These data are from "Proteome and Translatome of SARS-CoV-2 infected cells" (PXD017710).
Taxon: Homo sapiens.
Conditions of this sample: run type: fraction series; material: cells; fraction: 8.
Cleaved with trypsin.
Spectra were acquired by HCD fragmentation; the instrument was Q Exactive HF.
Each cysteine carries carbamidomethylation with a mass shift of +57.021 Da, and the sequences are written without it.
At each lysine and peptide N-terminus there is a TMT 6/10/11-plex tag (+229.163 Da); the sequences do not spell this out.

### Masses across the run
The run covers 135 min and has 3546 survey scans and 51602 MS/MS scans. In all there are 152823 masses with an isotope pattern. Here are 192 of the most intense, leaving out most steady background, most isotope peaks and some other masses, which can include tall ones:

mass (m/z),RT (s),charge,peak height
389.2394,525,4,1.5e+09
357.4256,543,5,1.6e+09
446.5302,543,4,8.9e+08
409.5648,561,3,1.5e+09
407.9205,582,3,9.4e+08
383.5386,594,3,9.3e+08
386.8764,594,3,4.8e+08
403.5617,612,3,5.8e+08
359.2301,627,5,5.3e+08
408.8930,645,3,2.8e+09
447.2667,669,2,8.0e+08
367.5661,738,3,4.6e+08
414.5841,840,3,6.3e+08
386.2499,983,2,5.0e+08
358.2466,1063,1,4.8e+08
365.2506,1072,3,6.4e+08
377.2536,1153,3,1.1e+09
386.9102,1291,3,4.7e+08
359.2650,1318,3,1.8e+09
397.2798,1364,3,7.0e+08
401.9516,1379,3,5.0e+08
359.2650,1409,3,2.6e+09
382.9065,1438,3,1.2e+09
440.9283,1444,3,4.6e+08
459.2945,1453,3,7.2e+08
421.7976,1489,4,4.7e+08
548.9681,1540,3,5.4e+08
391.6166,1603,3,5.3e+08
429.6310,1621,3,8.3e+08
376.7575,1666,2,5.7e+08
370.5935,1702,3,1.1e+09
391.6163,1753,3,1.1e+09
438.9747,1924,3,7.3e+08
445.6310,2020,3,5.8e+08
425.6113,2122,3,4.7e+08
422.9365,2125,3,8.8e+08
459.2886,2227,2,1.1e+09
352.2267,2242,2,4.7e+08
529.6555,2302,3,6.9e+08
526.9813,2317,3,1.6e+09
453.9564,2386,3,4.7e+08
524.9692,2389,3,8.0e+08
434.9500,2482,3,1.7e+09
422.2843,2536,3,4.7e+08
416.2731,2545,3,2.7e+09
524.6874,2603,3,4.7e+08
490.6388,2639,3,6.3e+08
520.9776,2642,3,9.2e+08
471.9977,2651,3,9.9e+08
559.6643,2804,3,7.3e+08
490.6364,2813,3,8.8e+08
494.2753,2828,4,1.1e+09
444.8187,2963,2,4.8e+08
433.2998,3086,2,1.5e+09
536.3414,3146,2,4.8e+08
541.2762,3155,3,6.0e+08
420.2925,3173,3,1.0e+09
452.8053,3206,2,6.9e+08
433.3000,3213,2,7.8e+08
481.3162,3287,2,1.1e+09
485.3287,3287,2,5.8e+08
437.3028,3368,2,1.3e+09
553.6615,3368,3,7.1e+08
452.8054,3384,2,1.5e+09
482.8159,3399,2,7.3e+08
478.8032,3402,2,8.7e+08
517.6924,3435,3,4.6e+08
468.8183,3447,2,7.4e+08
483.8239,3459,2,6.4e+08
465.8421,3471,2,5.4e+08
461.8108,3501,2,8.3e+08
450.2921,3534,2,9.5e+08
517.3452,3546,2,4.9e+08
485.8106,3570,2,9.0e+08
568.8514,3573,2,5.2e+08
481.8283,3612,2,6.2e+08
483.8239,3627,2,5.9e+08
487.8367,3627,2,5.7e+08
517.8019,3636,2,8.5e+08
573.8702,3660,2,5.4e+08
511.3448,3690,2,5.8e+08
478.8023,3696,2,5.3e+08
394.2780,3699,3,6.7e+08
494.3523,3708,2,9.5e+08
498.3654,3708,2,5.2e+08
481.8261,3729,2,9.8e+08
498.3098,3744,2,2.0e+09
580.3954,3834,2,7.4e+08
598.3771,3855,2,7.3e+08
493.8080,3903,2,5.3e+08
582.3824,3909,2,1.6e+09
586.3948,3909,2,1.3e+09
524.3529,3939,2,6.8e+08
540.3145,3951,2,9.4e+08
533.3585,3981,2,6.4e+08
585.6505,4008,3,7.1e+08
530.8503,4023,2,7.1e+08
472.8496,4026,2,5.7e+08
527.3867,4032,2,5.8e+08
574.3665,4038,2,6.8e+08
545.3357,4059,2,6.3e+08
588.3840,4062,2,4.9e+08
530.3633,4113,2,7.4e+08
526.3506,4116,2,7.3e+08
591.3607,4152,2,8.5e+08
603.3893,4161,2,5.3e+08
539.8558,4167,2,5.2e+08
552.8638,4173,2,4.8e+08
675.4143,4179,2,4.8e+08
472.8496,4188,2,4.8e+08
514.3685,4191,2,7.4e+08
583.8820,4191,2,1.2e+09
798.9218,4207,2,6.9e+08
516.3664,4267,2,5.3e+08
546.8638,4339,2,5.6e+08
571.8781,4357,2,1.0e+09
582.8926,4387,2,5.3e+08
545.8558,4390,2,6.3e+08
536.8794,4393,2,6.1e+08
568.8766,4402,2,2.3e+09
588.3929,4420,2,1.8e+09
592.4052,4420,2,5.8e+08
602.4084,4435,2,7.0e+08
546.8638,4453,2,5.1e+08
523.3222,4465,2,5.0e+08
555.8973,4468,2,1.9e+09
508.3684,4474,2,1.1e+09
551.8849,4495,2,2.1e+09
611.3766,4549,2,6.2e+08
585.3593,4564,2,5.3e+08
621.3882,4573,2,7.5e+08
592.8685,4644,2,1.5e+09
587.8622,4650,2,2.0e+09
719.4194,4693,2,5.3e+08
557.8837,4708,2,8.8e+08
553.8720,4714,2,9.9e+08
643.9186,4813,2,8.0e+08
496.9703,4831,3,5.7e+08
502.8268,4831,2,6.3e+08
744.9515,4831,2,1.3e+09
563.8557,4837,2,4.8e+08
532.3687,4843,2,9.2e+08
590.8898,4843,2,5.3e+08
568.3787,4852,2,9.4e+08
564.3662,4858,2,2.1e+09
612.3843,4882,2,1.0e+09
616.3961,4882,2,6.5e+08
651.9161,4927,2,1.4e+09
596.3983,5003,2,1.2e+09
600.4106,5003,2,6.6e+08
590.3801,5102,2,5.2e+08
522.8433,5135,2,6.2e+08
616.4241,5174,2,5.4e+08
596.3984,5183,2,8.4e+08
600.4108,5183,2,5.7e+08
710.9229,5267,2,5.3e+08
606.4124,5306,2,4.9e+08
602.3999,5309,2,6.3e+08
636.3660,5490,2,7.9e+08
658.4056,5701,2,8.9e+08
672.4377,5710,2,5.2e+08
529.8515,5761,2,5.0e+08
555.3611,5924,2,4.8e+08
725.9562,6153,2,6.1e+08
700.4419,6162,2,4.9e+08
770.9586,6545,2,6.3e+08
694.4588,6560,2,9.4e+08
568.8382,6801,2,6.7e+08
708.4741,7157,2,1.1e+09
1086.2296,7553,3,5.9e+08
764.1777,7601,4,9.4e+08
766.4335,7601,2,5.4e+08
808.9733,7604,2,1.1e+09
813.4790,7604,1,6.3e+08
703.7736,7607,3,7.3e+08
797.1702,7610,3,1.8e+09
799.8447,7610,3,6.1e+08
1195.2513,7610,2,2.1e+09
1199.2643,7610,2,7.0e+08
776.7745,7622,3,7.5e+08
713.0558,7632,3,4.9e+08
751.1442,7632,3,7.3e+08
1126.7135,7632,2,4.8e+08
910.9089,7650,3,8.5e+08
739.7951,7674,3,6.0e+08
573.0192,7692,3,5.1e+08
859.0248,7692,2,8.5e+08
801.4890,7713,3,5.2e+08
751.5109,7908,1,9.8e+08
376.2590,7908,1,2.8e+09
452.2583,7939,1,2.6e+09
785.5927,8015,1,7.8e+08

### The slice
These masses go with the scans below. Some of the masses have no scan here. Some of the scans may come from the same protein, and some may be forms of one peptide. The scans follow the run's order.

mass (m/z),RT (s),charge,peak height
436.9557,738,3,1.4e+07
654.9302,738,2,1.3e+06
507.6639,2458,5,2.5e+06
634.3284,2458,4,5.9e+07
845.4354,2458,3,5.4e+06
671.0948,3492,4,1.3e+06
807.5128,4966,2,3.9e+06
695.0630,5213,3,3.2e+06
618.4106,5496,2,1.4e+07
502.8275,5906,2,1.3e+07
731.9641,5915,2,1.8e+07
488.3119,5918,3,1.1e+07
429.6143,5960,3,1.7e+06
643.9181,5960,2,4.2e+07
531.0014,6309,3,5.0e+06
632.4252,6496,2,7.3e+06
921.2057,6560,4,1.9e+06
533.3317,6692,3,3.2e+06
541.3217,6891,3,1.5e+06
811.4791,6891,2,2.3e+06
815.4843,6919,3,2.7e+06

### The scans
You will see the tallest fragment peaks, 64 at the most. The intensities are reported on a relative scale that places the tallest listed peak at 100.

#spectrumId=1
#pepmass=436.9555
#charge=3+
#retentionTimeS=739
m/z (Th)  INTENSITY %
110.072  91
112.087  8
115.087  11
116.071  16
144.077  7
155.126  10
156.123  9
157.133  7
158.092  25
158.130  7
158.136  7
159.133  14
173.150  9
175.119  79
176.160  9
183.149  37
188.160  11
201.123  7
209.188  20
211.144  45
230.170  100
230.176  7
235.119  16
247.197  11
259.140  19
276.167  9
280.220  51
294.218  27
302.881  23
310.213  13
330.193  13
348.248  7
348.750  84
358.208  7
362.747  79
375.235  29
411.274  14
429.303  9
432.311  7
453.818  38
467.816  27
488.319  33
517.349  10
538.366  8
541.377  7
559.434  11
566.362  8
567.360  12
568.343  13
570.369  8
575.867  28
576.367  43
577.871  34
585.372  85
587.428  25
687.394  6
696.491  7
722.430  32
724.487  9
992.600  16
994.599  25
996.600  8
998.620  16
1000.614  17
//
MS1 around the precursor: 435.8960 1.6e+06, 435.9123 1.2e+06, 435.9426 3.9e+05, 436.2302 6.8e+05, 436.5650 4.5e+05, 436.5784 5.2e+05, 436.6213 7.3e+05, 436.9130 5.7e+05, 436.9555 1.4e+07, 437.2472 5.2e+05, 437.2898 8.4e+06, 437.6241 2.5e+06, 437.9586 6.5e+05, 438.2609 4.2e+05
Ions assigned:
y1+	175.119
y2+	276.167
y3+	375.235
y4+	488.319
y5+	585.372
y6+	722.430
b1+	587.428
b1++	294.218
b2+	724.487
b2++	362.747
b3++	411.274
b4++	467.816
b5++	517.349
y1-NH3+	158.092
y2-NH3+	259.140
y3-NH3+	358.208
y5-H2O+	567.360
y5-NH3+	568.343
a1+	559.434
a2+	696.491
PL-CO internal	183.149
VT internal	201.123
PL internal	211.144
HP internal	235.119
PLV internal	310.213
imm H	110.072
imm R-NH3	112.087
intact tag	230.170
Rank 1: KHPLVTR 99%

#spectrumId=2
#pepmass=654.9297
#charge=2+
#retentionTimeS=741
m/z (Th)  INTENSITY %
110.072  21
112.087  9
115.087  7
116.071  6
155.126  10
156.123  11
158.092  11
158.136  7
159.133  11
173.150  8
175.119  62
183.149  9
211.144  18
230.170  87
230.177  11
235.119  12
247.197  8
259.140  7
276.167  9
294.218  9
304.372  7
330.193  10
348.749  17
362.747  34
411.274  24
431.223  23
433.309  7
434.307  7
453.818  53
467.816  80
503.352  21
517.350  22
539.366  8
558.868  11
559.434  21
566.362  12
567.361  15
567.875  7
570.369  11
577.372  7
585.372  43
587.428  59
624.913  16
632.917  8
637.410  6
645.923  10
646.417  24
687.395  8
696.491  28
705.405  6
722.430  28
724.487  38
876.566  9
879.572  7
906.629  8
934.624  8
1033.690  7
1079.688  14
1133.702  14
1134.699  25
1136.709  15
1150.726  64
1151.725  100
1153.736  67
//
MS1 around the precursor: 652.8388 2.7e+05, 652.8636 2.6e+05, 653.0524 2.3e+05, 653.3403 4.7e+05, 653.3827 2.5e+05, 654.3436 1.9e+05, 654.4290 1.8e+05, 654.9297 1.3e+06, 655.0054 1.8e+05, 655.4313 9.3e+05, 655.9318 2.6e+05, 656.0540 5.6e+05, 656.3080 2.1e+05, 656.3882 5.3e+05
Same neutral mass as scan 1, at another charge and at about the same time. The peaks in common include that scan's b1+, b2+, b4++, b5++, y1+, y2+, y5+ and y6+.
Ions assigned:
y1+	175.119
y2+	276.167
y5+	585.372
y6+	722.430
b1+	587.428
b2+	724.487
b4+	934.624
b4++	467.816
b5+	1033.690
b5++	517.350
b6++	567.875
y1-NH3+	158.092
y2-NH3+	259.140
y5-H2O+	567.361
y6-NH3+	705.405
b6-H2O++	558.868
a1+	559.434
a2+	696.491
a4+	906.629
parent-H2O++	645.923
parent-NH3++	646.417
imm H	110.072
imm R-NH3	112.087
intact tag	230.170
Rank 1: KHPLVTR 90%

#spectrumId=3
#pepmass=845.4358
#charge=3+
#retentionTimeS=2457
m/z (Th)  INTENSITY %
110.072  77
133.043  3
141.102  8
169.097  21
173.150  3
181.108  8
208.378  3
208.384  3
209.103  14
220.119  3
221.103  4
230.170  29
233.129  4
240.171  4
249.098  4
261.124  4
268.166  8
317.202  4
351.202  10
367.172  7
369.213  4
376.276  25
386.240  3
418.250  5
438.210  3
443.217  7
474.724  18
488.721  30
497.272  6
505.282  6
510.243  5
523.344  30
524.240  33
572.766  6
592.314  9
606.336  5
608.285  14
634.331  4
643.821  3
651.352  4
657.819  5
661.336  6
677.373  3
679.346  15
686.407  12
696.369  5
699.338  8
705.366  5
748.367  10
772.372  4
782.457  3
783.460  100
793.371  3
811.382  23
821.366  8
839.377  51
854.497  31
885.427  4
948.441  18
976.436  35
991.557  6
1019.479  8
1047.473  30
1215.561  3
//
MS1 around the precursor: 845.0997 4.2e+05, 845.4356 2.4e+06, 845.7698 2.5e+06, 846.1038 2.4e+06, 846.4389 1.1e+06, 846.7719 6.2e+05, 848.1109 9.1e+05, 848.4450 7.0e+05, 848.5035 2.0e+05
Ions assigned:
y1+	376.276
y2+	523.344
y3+	686.407
y4+	783.460
y5+	854.497
y6+	991.557
b1+	317.202
b2+	418.250
b3+	505.282
b4+	592.314
b5+	679.346
b6+	839.377
b7+	976.436
b7++	488.721
b8+	1047.473
b8++	524.240
b9++	572.766
b10+	1215.561
b10++	608.285
b11++	657.819
b13++	772.372
b5-H2O+	661.336
b6-H2O+	821.366
b12-H2O++	699.338
a5+	651.352
a6+	811.382
a7+	948.441
a8+	1019.479
AP-CO internal	141.102
AP internal	169.097
HA-CO internal	181.108
HA internal	209.103
PY-CO internal	233.129
PY internal	261.124
PAV internal	268.166
TQH internal	367.172
PAVT internal	369.213
TQHA internal	438.210
PAVTQ internal	497.272
PAVTQH internal	634.331
imm H	110.072
imm C(cam)	133.043
intact tag	230.170
Rank 1: STSSSCHAPAVTQHAPYFK 99%

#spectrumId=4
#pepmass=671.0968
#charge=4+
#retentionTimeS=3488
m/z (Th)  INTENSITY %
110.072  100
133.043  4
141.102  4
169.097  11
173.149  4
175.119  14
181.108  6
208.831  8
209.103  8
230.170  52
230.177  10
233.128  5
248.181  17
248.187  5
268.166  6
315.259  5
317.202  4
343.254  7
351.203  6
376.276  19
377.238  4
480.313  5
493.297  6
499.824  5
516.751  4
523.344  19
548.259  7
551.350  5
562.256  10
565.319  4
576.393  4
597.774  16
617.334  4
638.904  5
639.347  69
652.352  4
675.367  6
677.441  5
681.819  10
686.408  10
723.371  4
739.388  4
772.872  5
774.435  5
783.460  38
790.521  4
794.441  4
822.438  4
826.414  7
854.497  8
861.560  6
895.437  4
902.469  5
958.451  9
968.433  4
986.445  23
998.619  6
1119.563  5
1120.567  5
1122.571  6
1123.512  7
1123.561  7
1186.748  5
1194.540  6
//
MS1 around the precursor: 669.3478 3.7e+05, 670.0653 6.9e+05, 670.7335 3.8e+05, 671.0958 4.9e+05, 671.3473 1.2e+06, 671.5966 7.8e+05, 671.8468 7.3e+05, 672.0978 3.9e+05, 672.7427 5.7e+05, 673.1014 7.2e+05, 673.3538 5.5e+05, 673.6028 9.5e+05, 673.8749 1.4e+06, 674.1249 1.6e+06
Compared with scan 3, this peptide measures about 147.07 Da heavier. Recurring here: that scan's y1+, y2+, y3+, y4+ and y5+. Shifted by that mass: scan 3's b2+ to 565.319 (b3+ here), b3+ to 652.352 (b4+ here), b4+ to 739.388 (b5+ here), b5+ to 826.414 (b6+ here), b6+ to 986.445 (b7+ here).
Ions assigned:
y1+	376.276
y2+	523.344
y3+	686.408
y4+	783.460
y5+	854.497
b1+	377.238
b3+	565.319
b4+	652.352
b5+	739.388
b6+	826.414
b7+	986.445
b8+	1123.512
b8++	562.256
b9+	1194.540
b9++	597.774
b11++	681.819
b7-H2O+	968.433
b13-H2O++	772.872
a7+	958.451
AP-CO internal	141.102
AP internal	169.097
HA-CO internal	181.108
HA internal	209.103
PAV internal	268.166
imm H	110.072
imm C(cam)	133.043
intact tag	230.170
Rank 1: FSTSSSCHAPAVTQHAPYFK 99%

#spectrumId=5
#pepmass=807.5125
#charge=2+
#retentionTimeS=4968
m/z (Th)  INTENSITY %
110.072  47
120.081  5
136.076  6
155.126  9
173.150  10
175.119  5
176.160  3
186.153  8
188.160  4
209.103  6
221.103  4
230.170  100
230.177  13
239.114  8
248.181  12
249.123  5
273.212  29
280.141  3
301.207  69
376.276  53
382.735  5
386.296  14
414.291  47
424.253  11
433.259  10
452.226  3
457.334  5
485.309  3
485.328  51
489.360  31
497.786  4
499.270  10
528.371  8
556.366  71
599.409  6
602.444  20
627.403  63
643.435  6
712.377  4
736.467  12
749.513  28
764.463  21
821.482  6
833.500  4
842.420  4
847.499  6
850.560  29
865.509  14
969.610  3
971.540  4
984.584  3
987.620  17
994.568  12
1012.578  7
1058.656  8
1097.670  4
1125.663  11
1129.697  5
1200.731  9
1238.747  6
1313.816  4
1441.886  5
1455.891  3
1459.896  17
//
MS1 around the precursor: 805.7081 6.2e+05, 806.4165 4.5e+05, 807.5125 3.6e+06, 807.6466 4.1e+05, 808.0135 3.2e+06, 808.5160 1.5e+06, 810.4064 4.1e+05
Ions assigned:
y1+	376.276
y2+	489.360
y3+	602.444
y4+	749.513
y5+	850.560
y6+	987.620
y7+	1058.656
y8+	1129.697
y9+	1200.731
y10+	1313.816
b1+	301.207
b2+	414.291
b3+	485.328
b4+	556.366
b5+	627.403
b6+	764.463
b6++	382.735
b7+	865.509
b7++	433.259
b8+	1012.578
b9+	1125.663
b10+	1238.747
y6-H2O+	969.610
y6-H2O++	485.309
b7-H2O+	847.499
b7-H2O++	424.253
b8-H2O+	994.568
b8-H2O++	497.786
a1+	273.212
a2+	386.296
a3+	457.334
a4+	528.371
a5+	599.409
a6+	736.467
a8+	984.584
a9+	1097.670
AH internal	209.103
HT-H2O internal	221.103
HT internal	239.114
TF internal	249.123
AAH internal	280.141
HTFL internal	499.270
imm H	110.072
imm F	120.081
intact tag	230.170
Rank 1: AIAAAHTFLLK 99%

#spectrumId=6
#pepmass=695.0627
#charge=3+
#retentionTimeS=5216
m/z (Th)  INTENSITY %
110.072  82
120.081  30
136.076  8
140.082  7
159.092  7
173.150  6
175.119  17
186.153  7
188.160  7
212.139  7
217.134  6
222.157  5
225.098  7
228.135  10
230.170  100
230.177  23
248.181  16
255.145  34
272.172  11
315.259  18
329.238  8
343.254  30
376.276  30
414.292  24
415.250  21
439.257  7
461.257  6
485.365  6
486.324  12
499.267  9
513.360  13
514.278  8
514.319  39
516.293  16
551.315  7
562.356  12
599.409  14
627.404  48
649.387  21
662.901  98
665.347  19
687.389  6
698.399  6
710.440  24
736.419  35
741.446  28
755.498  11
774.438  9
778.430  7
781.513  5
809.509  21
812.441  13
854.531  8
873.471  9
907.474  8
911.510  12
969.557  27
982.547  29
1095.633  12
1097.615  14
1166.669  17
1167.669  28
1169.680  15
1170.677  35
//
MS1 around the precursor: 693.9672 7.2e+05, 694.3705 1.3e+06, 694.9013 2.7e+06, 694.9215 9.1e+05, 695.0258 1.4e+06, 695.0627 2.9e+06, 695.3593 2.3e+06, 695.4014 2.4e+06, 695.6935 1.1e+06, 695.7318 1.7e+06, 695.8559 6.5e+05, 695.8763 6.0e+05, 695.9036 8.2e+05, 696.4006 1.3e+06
Ions assigned:
y1+	376.276
y2+	562.356
y3+	649.387
y4+	736.419
y5+	873.471
b2+	415.250
b3+	514.319
b4+	627.404
b5+	741.446
b6+	854.531
b7+	969.557
b8+	1097.615
a3+	486.324
a4+	599.409
imm H	110.072
imm W	159.092
intact tag	230.170
Rank 1: GQVINLDQLHSSWK 99%
Likely co-fragmented peptide: SSGFGLEFNSFQHQLR [z=3] - y1+ 175.119, b3+ 461.257, b5+ 665.347, b6+ 778.430, b7+ 907.474

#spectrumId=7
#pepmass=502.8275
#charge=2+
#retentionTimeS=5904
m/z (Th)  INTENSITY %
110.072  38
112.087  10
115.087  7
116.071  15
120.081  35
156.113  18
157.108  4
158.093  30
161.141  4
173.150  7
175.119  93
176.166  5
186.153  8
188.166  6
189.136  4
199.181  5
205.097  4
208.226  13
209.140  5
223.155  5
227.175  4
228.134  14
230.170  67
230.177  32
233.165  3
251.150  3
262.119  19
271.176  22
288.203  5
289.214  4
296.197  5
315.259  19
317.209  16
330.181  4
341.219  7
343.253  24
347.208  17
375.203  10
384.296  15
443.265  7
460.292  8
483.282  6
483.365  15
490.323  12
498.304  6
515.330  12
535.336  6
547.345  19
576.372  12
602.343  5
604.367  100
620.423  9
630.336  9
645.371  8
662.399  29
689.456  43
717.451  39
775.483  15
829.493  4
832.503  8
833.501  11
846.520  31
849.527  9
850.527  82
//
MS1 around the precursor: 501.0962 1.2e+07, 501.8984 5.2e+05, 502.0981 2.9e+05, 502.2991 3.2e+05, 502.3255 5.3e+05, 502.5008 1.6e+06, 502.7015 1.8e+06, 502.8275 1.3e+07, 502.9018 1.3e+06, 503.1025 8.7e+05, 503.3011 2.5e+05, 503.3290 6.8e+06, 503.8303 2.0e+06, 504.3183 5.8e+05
Ions assigned:
y1+	175.119
y2+	288.203
y5+	515.330
y6+	662.399
b1+	343.253
b2+	490.323
b3+	547.345
b4+	604.367
b5+	717.451
y1-H2O+	157.108
y1-NH3+	158.093
y2-NH3+	271.176
y5-NH3+	498.304
y6-NH3+	645.371
a1+	315.259
a4+	576.372
a5+	689.456
LL-CO internal	199.181
FG internal	205.097
LL internal	227.175
GGL internal	228.134
FGG internal	262.119
GGLL internal	341.219
FGGL internal	375.203
imm R-NH3	112.087
imm F	120.081
intact tag	230.170
Rank 1: LFGGLLR 99%

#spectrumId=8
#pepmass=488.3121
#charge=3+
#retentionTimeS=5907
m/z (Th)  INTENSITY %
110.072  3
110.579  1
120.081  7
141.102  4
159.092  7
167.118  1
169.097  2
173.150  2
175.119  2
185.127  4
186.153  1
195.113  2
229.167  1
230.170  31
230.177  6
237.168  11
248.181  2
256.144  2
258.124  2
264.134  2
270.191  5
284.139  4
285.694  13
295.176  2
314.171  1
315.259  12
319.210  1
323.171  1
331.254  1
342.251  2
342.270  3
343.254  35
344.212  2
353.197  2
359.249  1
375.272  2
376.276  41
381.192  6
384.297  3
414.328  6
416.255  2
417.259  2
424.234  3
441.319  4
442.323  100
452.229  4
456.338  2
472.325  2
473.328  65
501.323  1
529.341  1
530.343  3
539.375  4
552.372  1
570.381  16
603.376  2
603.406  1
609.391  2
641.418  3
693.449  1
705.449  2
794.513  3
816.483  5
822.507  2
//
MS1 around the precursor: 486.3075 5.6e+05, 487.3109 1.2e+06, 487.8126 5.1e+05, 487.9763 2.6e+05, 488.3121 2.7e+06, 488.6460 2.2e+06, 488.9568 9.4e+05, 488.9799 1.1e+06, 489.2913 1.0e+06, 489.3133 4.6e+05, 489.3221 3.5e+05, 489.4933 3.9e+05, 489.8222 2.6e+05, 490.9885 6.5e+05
Ions assigned:
y1+	376.276
y2+	473.328
y2++	237.168
y3+	570.381
y3++	285.694
y4+	641.418
b1+	343.254
b2+	442.323
b3+	539.375
b5+	822.507
y1-NH3+	359.249
y3-H2O+	552.372
a1+	315.259
a2+	414.328
a5+	794.513
AP-CO internal	141.102
PP-CO internal	167.118
AP internal	169.097
PP internal	195.113
PW-CO internal	256.144
WA internal	258.124
PW internal	284.139
PPW internal	381.192
PPWA internal	452.229
imm W	159.092
intact tag	230.170
Rank 1: IVPPWAPPK 99%

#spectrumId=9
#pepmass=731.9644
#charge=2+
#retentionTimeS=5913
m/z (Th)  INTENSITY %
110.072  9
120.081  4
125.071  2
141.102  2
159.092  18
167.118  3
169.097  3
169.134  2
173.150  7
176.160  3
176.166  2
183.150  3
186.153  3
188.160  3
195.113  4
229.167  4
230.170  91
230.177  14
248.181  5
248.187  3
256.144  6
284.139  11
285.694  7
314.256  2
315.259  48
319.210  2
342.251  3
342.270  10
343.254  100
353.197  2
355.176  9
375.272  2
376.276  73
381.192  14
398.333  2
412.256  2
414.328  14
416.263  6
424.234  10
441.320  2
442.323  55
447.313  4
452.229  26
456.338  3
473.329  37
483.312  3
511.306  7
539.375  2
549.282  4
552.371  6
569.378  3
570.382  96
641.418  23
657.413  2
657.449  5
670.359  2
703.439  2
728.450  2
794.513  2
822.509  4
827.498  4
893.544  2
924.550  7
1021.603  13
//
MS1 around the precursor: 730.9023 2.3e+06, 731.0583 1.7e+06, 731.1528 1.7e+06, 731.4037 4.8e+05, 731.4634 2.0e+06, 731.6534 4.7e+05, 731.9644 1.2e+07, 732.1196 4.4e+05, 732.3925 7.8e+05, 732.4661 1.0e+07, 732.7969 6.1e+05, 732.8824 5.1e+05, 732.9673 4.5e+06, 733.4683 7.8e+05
The same neutral mass as scan 8, in a different charge state and at about the same time. The peaks in common include that scan's b1+, b2+, b3+, b5+, y1+, y2+, y3+ and y4+.
Ions assigned:
y1+	376.276
y2+	473.329
y3+	570.382
y4+	641.418
y5+	827.498
y6+	924.550
y7+	1021.603
y7++	511.306
b1+	343.254
b2+	442.323
b3+	539.375
b5+	822.509
b6+	893.544
y3-H2O+	552.371
a1+	315.259
a2+	414.328
a5+	794.513
AP-CO internal	141.102
PP-CO internal	167.118
AP internal	169.097
PP internal	195.113
PW-CO internal	256.144
PW internal	284.139
PWA internal	355.176
PPW internal	381.192
PPWA internal	452.229
PPWAP internal	549.282
imm W	159.092
intact tag	230.170
Rank 1: IVPPWAPPK 99%

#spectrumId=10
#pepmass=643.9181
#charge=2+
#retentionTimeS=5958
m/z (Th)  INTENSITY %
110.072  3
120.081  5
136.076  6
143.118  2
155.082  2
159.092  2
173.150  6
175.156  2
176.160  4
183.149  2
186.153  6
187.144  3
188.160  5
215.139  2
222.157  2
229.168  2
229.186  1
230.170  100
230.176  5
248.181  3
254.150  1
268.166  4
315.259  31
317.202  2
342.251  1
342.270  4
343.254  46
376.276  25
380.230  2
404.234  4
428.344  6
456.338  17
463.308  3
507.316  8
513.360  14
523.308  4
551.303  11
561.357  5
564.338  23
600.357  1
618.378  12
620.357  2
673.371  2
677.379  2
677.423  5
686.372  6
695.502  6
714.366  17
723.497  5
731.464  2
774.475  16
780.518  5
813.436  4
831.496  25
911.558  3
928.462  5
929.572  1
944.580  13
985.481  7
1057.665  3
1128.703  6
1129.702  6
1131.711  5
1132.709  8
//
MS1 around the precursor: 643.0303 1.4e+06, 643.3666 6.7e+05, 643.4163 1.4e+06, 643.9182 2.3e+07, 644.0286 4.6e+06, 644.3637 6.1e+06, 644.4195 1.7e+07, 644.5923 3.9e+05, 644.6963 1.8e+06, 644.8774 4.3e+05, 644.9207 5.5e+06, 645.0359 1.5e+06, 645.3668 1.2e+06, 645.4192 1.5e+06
Ions assigned:
y1+	376.276
y2+	507.316
y3+	564.338
y4+	677.423
y5+	774.475
y6+	831.496
y7+	944.580
b1+	343.254
b2+	456.338
b3+	513.360
b5+	723.497
b6+	780.518
b7+	911.558
a1+	315.259
a2+	428.344
a5+	695.502
GP internal	155.082
LGP internal	268.166
intact tag	230.170
Rank 1: LLGPLGMK 99%

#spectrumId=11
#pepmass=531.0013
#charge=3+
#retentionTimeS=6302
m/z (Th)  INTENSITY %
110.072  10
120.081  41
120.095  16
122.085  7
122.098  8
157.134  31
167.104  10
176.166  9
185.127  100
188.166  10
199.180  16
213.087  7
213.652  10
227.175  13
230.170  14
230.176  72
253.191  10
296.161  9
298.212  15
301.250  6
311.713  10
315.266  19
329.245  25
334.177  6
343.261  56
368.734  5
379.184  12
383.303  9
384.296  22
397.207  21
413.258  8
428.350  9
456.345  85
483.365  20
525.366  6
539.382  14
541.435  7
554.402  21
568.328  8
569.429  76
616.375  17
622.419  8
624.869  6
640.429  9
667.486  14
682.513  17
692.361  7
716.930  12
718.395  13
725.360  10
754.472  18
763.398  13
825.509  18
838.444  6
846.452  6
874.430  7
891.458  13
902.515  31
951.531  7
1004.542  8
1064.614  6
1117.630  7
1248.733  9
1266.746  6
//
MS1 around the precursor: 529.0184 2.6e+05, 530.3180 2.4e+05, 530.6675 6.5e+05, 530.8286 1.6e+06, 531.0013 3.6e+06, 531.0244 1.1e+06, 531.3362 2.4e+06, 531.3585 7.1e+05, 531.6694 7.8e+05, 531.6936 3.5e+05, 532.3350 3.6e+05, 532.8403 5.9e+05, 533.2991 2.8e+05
Ions assigned: nothing assigned
Rank 1: no confident match

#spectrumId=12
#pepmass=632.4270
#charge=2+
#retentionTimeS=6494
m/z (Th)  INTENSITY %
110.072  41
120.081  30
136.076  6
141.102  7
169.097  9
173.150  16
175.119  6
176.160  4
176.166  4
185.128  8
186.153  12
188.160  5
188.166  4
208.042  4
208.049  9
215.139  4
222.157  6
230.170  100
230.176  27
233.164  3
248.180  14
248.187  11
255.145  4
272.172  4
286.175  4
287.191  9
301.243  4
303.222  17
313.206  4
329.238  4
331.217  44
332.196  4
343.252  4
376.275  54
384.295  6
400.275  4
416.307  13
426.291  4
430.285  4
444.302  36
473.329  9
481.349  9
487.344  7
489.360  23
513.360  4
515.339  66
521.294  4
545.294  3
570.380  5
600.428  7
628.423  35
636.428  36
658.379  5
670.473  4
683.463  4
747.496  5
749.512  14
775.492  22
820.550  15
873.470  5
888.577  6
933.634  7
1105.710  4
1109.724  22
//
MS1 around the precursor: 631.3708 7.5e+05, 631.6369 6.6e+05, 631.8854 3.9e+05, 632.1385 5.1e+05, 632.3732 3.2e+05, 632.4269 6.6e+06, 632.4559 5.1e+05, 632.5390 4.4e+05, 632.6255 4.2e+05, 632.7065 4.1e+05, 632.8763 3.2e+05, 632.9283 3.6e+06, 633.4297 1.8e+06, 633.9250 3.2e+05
Ions assigned:
y1+	376.275
y2+	489.360
y3+	636.428
y4+	749.512
y5+	820.550
y6+	933.634
b1+	331.217
b2+	444.302
b3+	515.339
b4+	628.423
b5+	775.492
b6+	888.577
b2-H2O+	426.291
a1+	303.222
a2+	416.307
a3+	487.344
a4+	600.428
a5+	747.496
IA internal	185.128
ALF internal	332.196
imm F	120.081
intact tag	230.170
Rank 1: TIALFLK 60% or TIAFLLK 15% or none of these 25%
The peaks leave doubt about the order of one residue pair.

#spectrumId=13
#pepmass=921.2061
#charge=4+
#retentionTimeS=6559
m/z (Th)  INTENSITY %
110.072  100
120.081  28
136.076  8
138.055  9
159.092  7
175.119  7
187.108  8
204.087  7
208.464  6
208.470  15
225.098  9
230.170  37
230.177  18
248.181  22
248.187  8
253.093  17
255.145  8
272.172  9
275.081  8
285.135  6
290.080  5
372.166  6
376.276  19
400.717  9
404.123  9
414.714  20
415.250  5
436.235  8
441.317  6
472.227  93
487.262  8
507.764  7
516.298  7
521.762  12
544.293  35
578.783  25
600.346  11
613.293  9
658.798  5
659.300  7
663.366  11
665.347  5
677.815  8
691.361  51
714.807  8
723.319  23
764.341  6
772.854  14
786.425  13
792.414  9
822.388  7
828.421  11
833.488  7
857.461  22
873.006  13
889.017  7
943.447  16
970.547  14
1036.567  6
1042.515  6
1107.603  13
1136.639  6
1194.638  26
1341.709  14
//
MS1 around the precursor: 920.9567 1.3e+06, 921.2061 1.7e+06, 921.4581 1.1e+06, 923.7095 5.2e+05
Ions assigned:
y1+	175.119
y2+	272.172
y4+	487.262
y5+	600.346
y6+	786.425
y7+	857.461
y8+	970.547
y9+	1107.603
y10+	1194.638
y11+	1341.709
b2+	415.250
b3+	544.293
b4+	691.361
b5+	828.421
b5++	414.714
b6+	943.447
b6++	472.227
b7+	1042.515
b7++	521.762
b8++	578.783
b9++	658.798
b10++	723.319
b11++	772.854
b12++	822.388
y2-NH3+	255.145
b10-NH3++	714.807
b11-NH3++	764.341
a3+	516.298
a4+	663.366
VS internal	187.108
SH internal	225.098
HD internal	253.093
NC internal	275.081
FH internal	285.135
CE internal	290.080
SHF internal	372.166
NCE internal	404.123
imm H	110.072
imm F	120.081
imm W	159.092
intact tag	230.170
b9++ M+1	659.300
Rank 1: ANEFHDVNCEVVAVSVDSHFSHLAWINTPR as its M+2 isotope 99%

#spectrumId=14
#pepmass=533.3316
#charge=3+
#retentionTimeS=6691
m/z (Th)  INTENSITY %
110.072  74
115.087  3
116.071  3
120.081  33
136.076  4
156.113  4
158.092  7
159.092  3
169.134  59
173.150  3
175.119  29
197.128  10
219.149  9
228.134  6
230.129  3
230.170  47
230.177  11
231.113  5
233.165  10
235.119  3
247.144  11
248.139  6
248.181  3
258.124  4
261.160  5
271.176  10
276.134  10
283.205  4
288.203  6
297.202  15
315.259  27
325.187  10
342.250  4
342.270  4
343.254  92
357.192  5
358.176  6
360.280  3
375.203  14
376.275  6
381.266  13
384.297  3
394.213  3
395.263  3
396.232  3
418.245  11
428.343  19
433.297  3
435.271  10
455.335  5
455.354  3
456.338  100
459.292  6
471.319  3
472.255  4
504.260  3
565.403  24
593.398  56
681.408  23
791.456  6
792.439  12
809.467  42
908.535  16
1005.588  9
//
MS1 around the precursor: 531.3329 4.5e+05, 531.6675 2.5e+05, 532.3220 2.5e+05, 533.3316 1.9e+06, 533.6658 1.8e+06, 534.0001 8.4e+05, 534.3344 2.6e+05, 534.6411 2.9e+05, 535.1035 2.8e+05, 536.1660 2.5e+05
Ions assigned:
y1+	175.119
y2+	288.203
y3+	435.271
y5+	681.408
y6+	809.467
y7+	908.535
y8+	1005.588
b1+	343.254
b2+	456.338
b3+	593.398
b3++	297.202
b5++	395.263
b6++	459.292
y1-NH3+	158.092
y2-NH3+	271.176
y3-NH3+	418.245
y6-NH3+	792.439
a1+	315.259
a2+	428.343
a3+	565.403
PV-CO internal	169.134
PV internal	197.128
FV-CO internal	219.149
VQ internal	228.134
FL-CO internal	233.165
HP internal	235.119
FV internal	247.144
QF-CO internal	248.139
FL internal	261.160
QF internal	276.134
PVQ internal	325.187
VQF internal	375.203
FVF internal	394.213
PVQF internal	472.255
imm H	110.072
imm F	120.081
intact tag	230.170
Rank 1: LIHPVQFVFLR 99%

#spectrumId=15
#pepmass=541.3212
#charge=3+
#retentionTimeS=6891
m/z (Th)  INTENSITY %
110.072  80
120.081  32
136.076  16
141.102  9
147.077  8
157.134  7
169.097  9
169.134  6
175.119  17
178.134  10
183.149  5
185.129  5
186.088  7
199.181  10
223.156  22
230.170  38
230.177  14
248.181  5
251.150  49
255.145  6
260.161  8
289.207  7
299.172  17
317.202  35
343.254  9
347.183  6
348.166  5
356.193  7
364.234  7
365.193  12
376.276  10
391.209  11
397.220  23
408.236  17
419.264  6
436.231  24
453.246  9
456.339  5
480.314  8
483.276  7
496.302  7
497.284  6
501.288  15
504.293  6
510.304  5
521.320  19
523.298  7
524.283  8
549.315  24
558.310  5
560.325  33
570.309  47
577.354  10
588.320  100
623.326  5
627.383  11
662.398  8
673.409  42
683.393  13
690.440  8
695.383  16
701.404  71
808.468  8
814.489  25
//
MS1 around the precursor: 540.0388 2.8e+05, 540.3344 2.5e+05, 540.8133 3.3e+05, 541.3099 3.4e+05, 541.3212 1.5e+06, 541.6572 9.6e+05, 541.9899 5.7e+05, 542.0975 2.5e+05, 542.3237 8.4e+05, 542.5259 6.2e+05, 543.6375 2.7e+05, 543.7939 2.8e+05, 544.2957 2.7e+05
Ions assigned:
y1+	147.077
y2+	260.161
y3+	397.220
y4+	510.304
y6+	695.383
y7+	808.468
b1+	317.202
b3+	501.288
b4+	588.320
b5+	701.404
b6+	814.489
b3-H2O+	483.276
b4-H2O+	570.309
b5-H2O+	683.393
a1+	289.207
a4+	560.325
a5+	673.409
IA-CO internal	157.134
IA internal	185.129
AN internal	186.088
LH-CO internal	223.156
LH internal	251.150
IAN internal	299.172
LHL internal	364.234
NLH internal	365.193
ANLH internal	436.231
imm H	110.072
intact tag	230.170
Rank 1: SPSSLLIANLHLQ 99%

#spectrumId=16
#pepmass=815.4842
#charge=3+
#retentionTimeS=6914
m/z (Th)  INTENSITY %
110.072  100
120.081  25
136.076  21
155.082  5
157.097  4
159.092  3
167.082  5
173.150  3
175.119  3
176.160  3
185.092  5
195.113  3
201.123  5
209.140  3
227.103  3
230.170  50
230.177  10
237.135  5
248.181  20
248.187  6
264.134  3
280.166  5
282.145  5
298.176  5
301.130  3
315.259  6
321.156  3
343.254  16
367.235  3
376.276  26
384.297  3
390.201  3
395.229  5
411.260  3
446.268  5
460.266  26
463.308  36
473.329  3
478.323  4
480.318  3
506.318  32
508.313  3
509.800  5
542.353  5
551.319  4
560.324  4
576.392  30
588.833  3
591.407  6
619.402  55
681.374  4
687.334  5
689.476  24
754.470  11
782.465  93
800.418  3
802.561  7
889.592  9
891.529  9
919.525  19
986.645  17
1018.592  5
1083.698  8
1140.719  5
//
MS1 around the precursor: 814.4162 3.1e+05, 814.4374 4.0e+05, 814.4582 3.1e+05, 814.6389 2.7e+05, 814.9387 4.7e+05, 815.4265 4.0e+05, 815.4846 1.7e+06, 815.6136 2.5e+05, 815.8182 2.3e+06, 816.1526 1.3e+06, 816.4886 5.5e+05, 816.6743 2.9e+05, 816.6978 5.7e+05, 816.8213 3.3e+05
Ions assigned:
y1+	376.276
y2+	463.308
y3+	576.392
y4+	689.476
y5+	802.561
y6+	889.592
y7+	986.645
y8+	1083.698
y8++	542.353
y9+	1140.719
b1+	343.254
b2+	506.318
b3+	619.402
b4+	782.465
b5+	919.525
b5++	460.266
b6+	1018.592
b6++	509.800
b7++	560.324
b8++	588.833
b10++	681.374
b7-H2O++	551.319
a1+	315.259
a2+	478.323
a3+	591.407
a4+	754.470
a5+	891.529
GP internal	155.082
PS-CO internal	157.097
PS-H2O internal	167.082
PS internal	185.092
PP internal	195.113
VT internal	201.123
HV-CO internal	209.140
HV internal	237.135
PPS-H2O internal	264.134
PSL-H2O internal	280.166
PPS internal	282.145
PSL internal	298.176
YH internal	301.130
PPSL internal	395.229
PSLL internal	411.260
PPSLL internal	508.313
imm H	110.072
imm Y	136.076
intact tag	230.170
Rank 1: LYIYHVTGQGPPSLLLSK 99%

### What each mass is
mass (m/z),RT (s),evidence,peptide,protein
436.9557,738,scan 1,KHPLVTR,AGL
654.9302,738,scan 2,KHPLVTR,AGL
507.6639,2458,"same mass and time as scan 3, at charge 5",STSSSCHAPAVTQHAPYFK,PRDX3
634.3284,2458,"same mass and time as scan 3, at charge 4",STSSSCHAPAVTQHAPYFK,PRDX3
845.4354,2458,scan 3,STSSSCHAPAVTQHAPYFK,PRDX3
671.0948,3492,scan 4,FSTSSSCHAPAVTQHAPYFK,PRDX3
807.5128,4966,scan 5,AIAAAHTFLLK,CRTAP
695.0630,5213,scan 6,GQVINLDQLHSSWK,FAM91A1
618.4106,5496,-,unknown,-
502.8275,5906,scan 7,LFGGLLR,CRTAP
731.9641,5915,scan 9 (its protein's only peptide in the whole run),IVPPWAPPK,MRPL45 (rests on one peptide)
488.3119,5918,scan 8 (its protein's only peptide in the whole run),IVPPWAPPK,MRPL45 (rests on one peptide)
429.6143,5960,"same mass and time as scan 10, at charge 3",LLGPLGMK,AGL
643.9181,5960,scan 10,LLGPLGMK,AGL
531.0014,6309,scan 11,unknown,-
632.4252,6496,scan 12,TIALFLK (uncertain),-
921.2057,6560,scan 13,ANEFHDVNCEVVAVSVDSHFSHLAWINTPR as its M+2 isotope,PRDX3
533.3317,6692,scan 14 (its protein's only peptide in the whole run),LIHPVQFVFLR,ALG11 (rests on one peptide)
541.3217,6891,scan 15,SPSSLLIANLHLQ,FAM91A1
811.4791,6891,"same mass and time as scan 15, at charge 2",SPSSLLIANLHLQ,FAM91A1
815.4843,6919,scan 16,LYIYHVTGQGPPSLLLSK,FAM91A1

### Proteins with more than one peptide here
- Scans 1, 2 and 10: 2 peptides of Glycogen debranching enzyme (AGL, P35573). These scans cover residues 422-428 and 1408-1415 of its 1532 residues.
- Scans 3, 4 and 13: 3 peptides of Thioredoxin-dependent peroxide reductase, mitochondrial (PRDX3, P30048). These scans cover residues 54-73 and 119-148 of its 256 residues.
- Scans 5 and 7: 2 peptides of Cartilage-associated protein (CRTAP, O75718). These scans cover residues 108-114 and 164-174 of its 401 residues.
- Scans 6, 15 and 16: 3 peptides of Protein FAM91A1 (FAM91A1, Q658Y4). These scans cover residues 299-312, 536-553 and 826-838 of its 838 residues.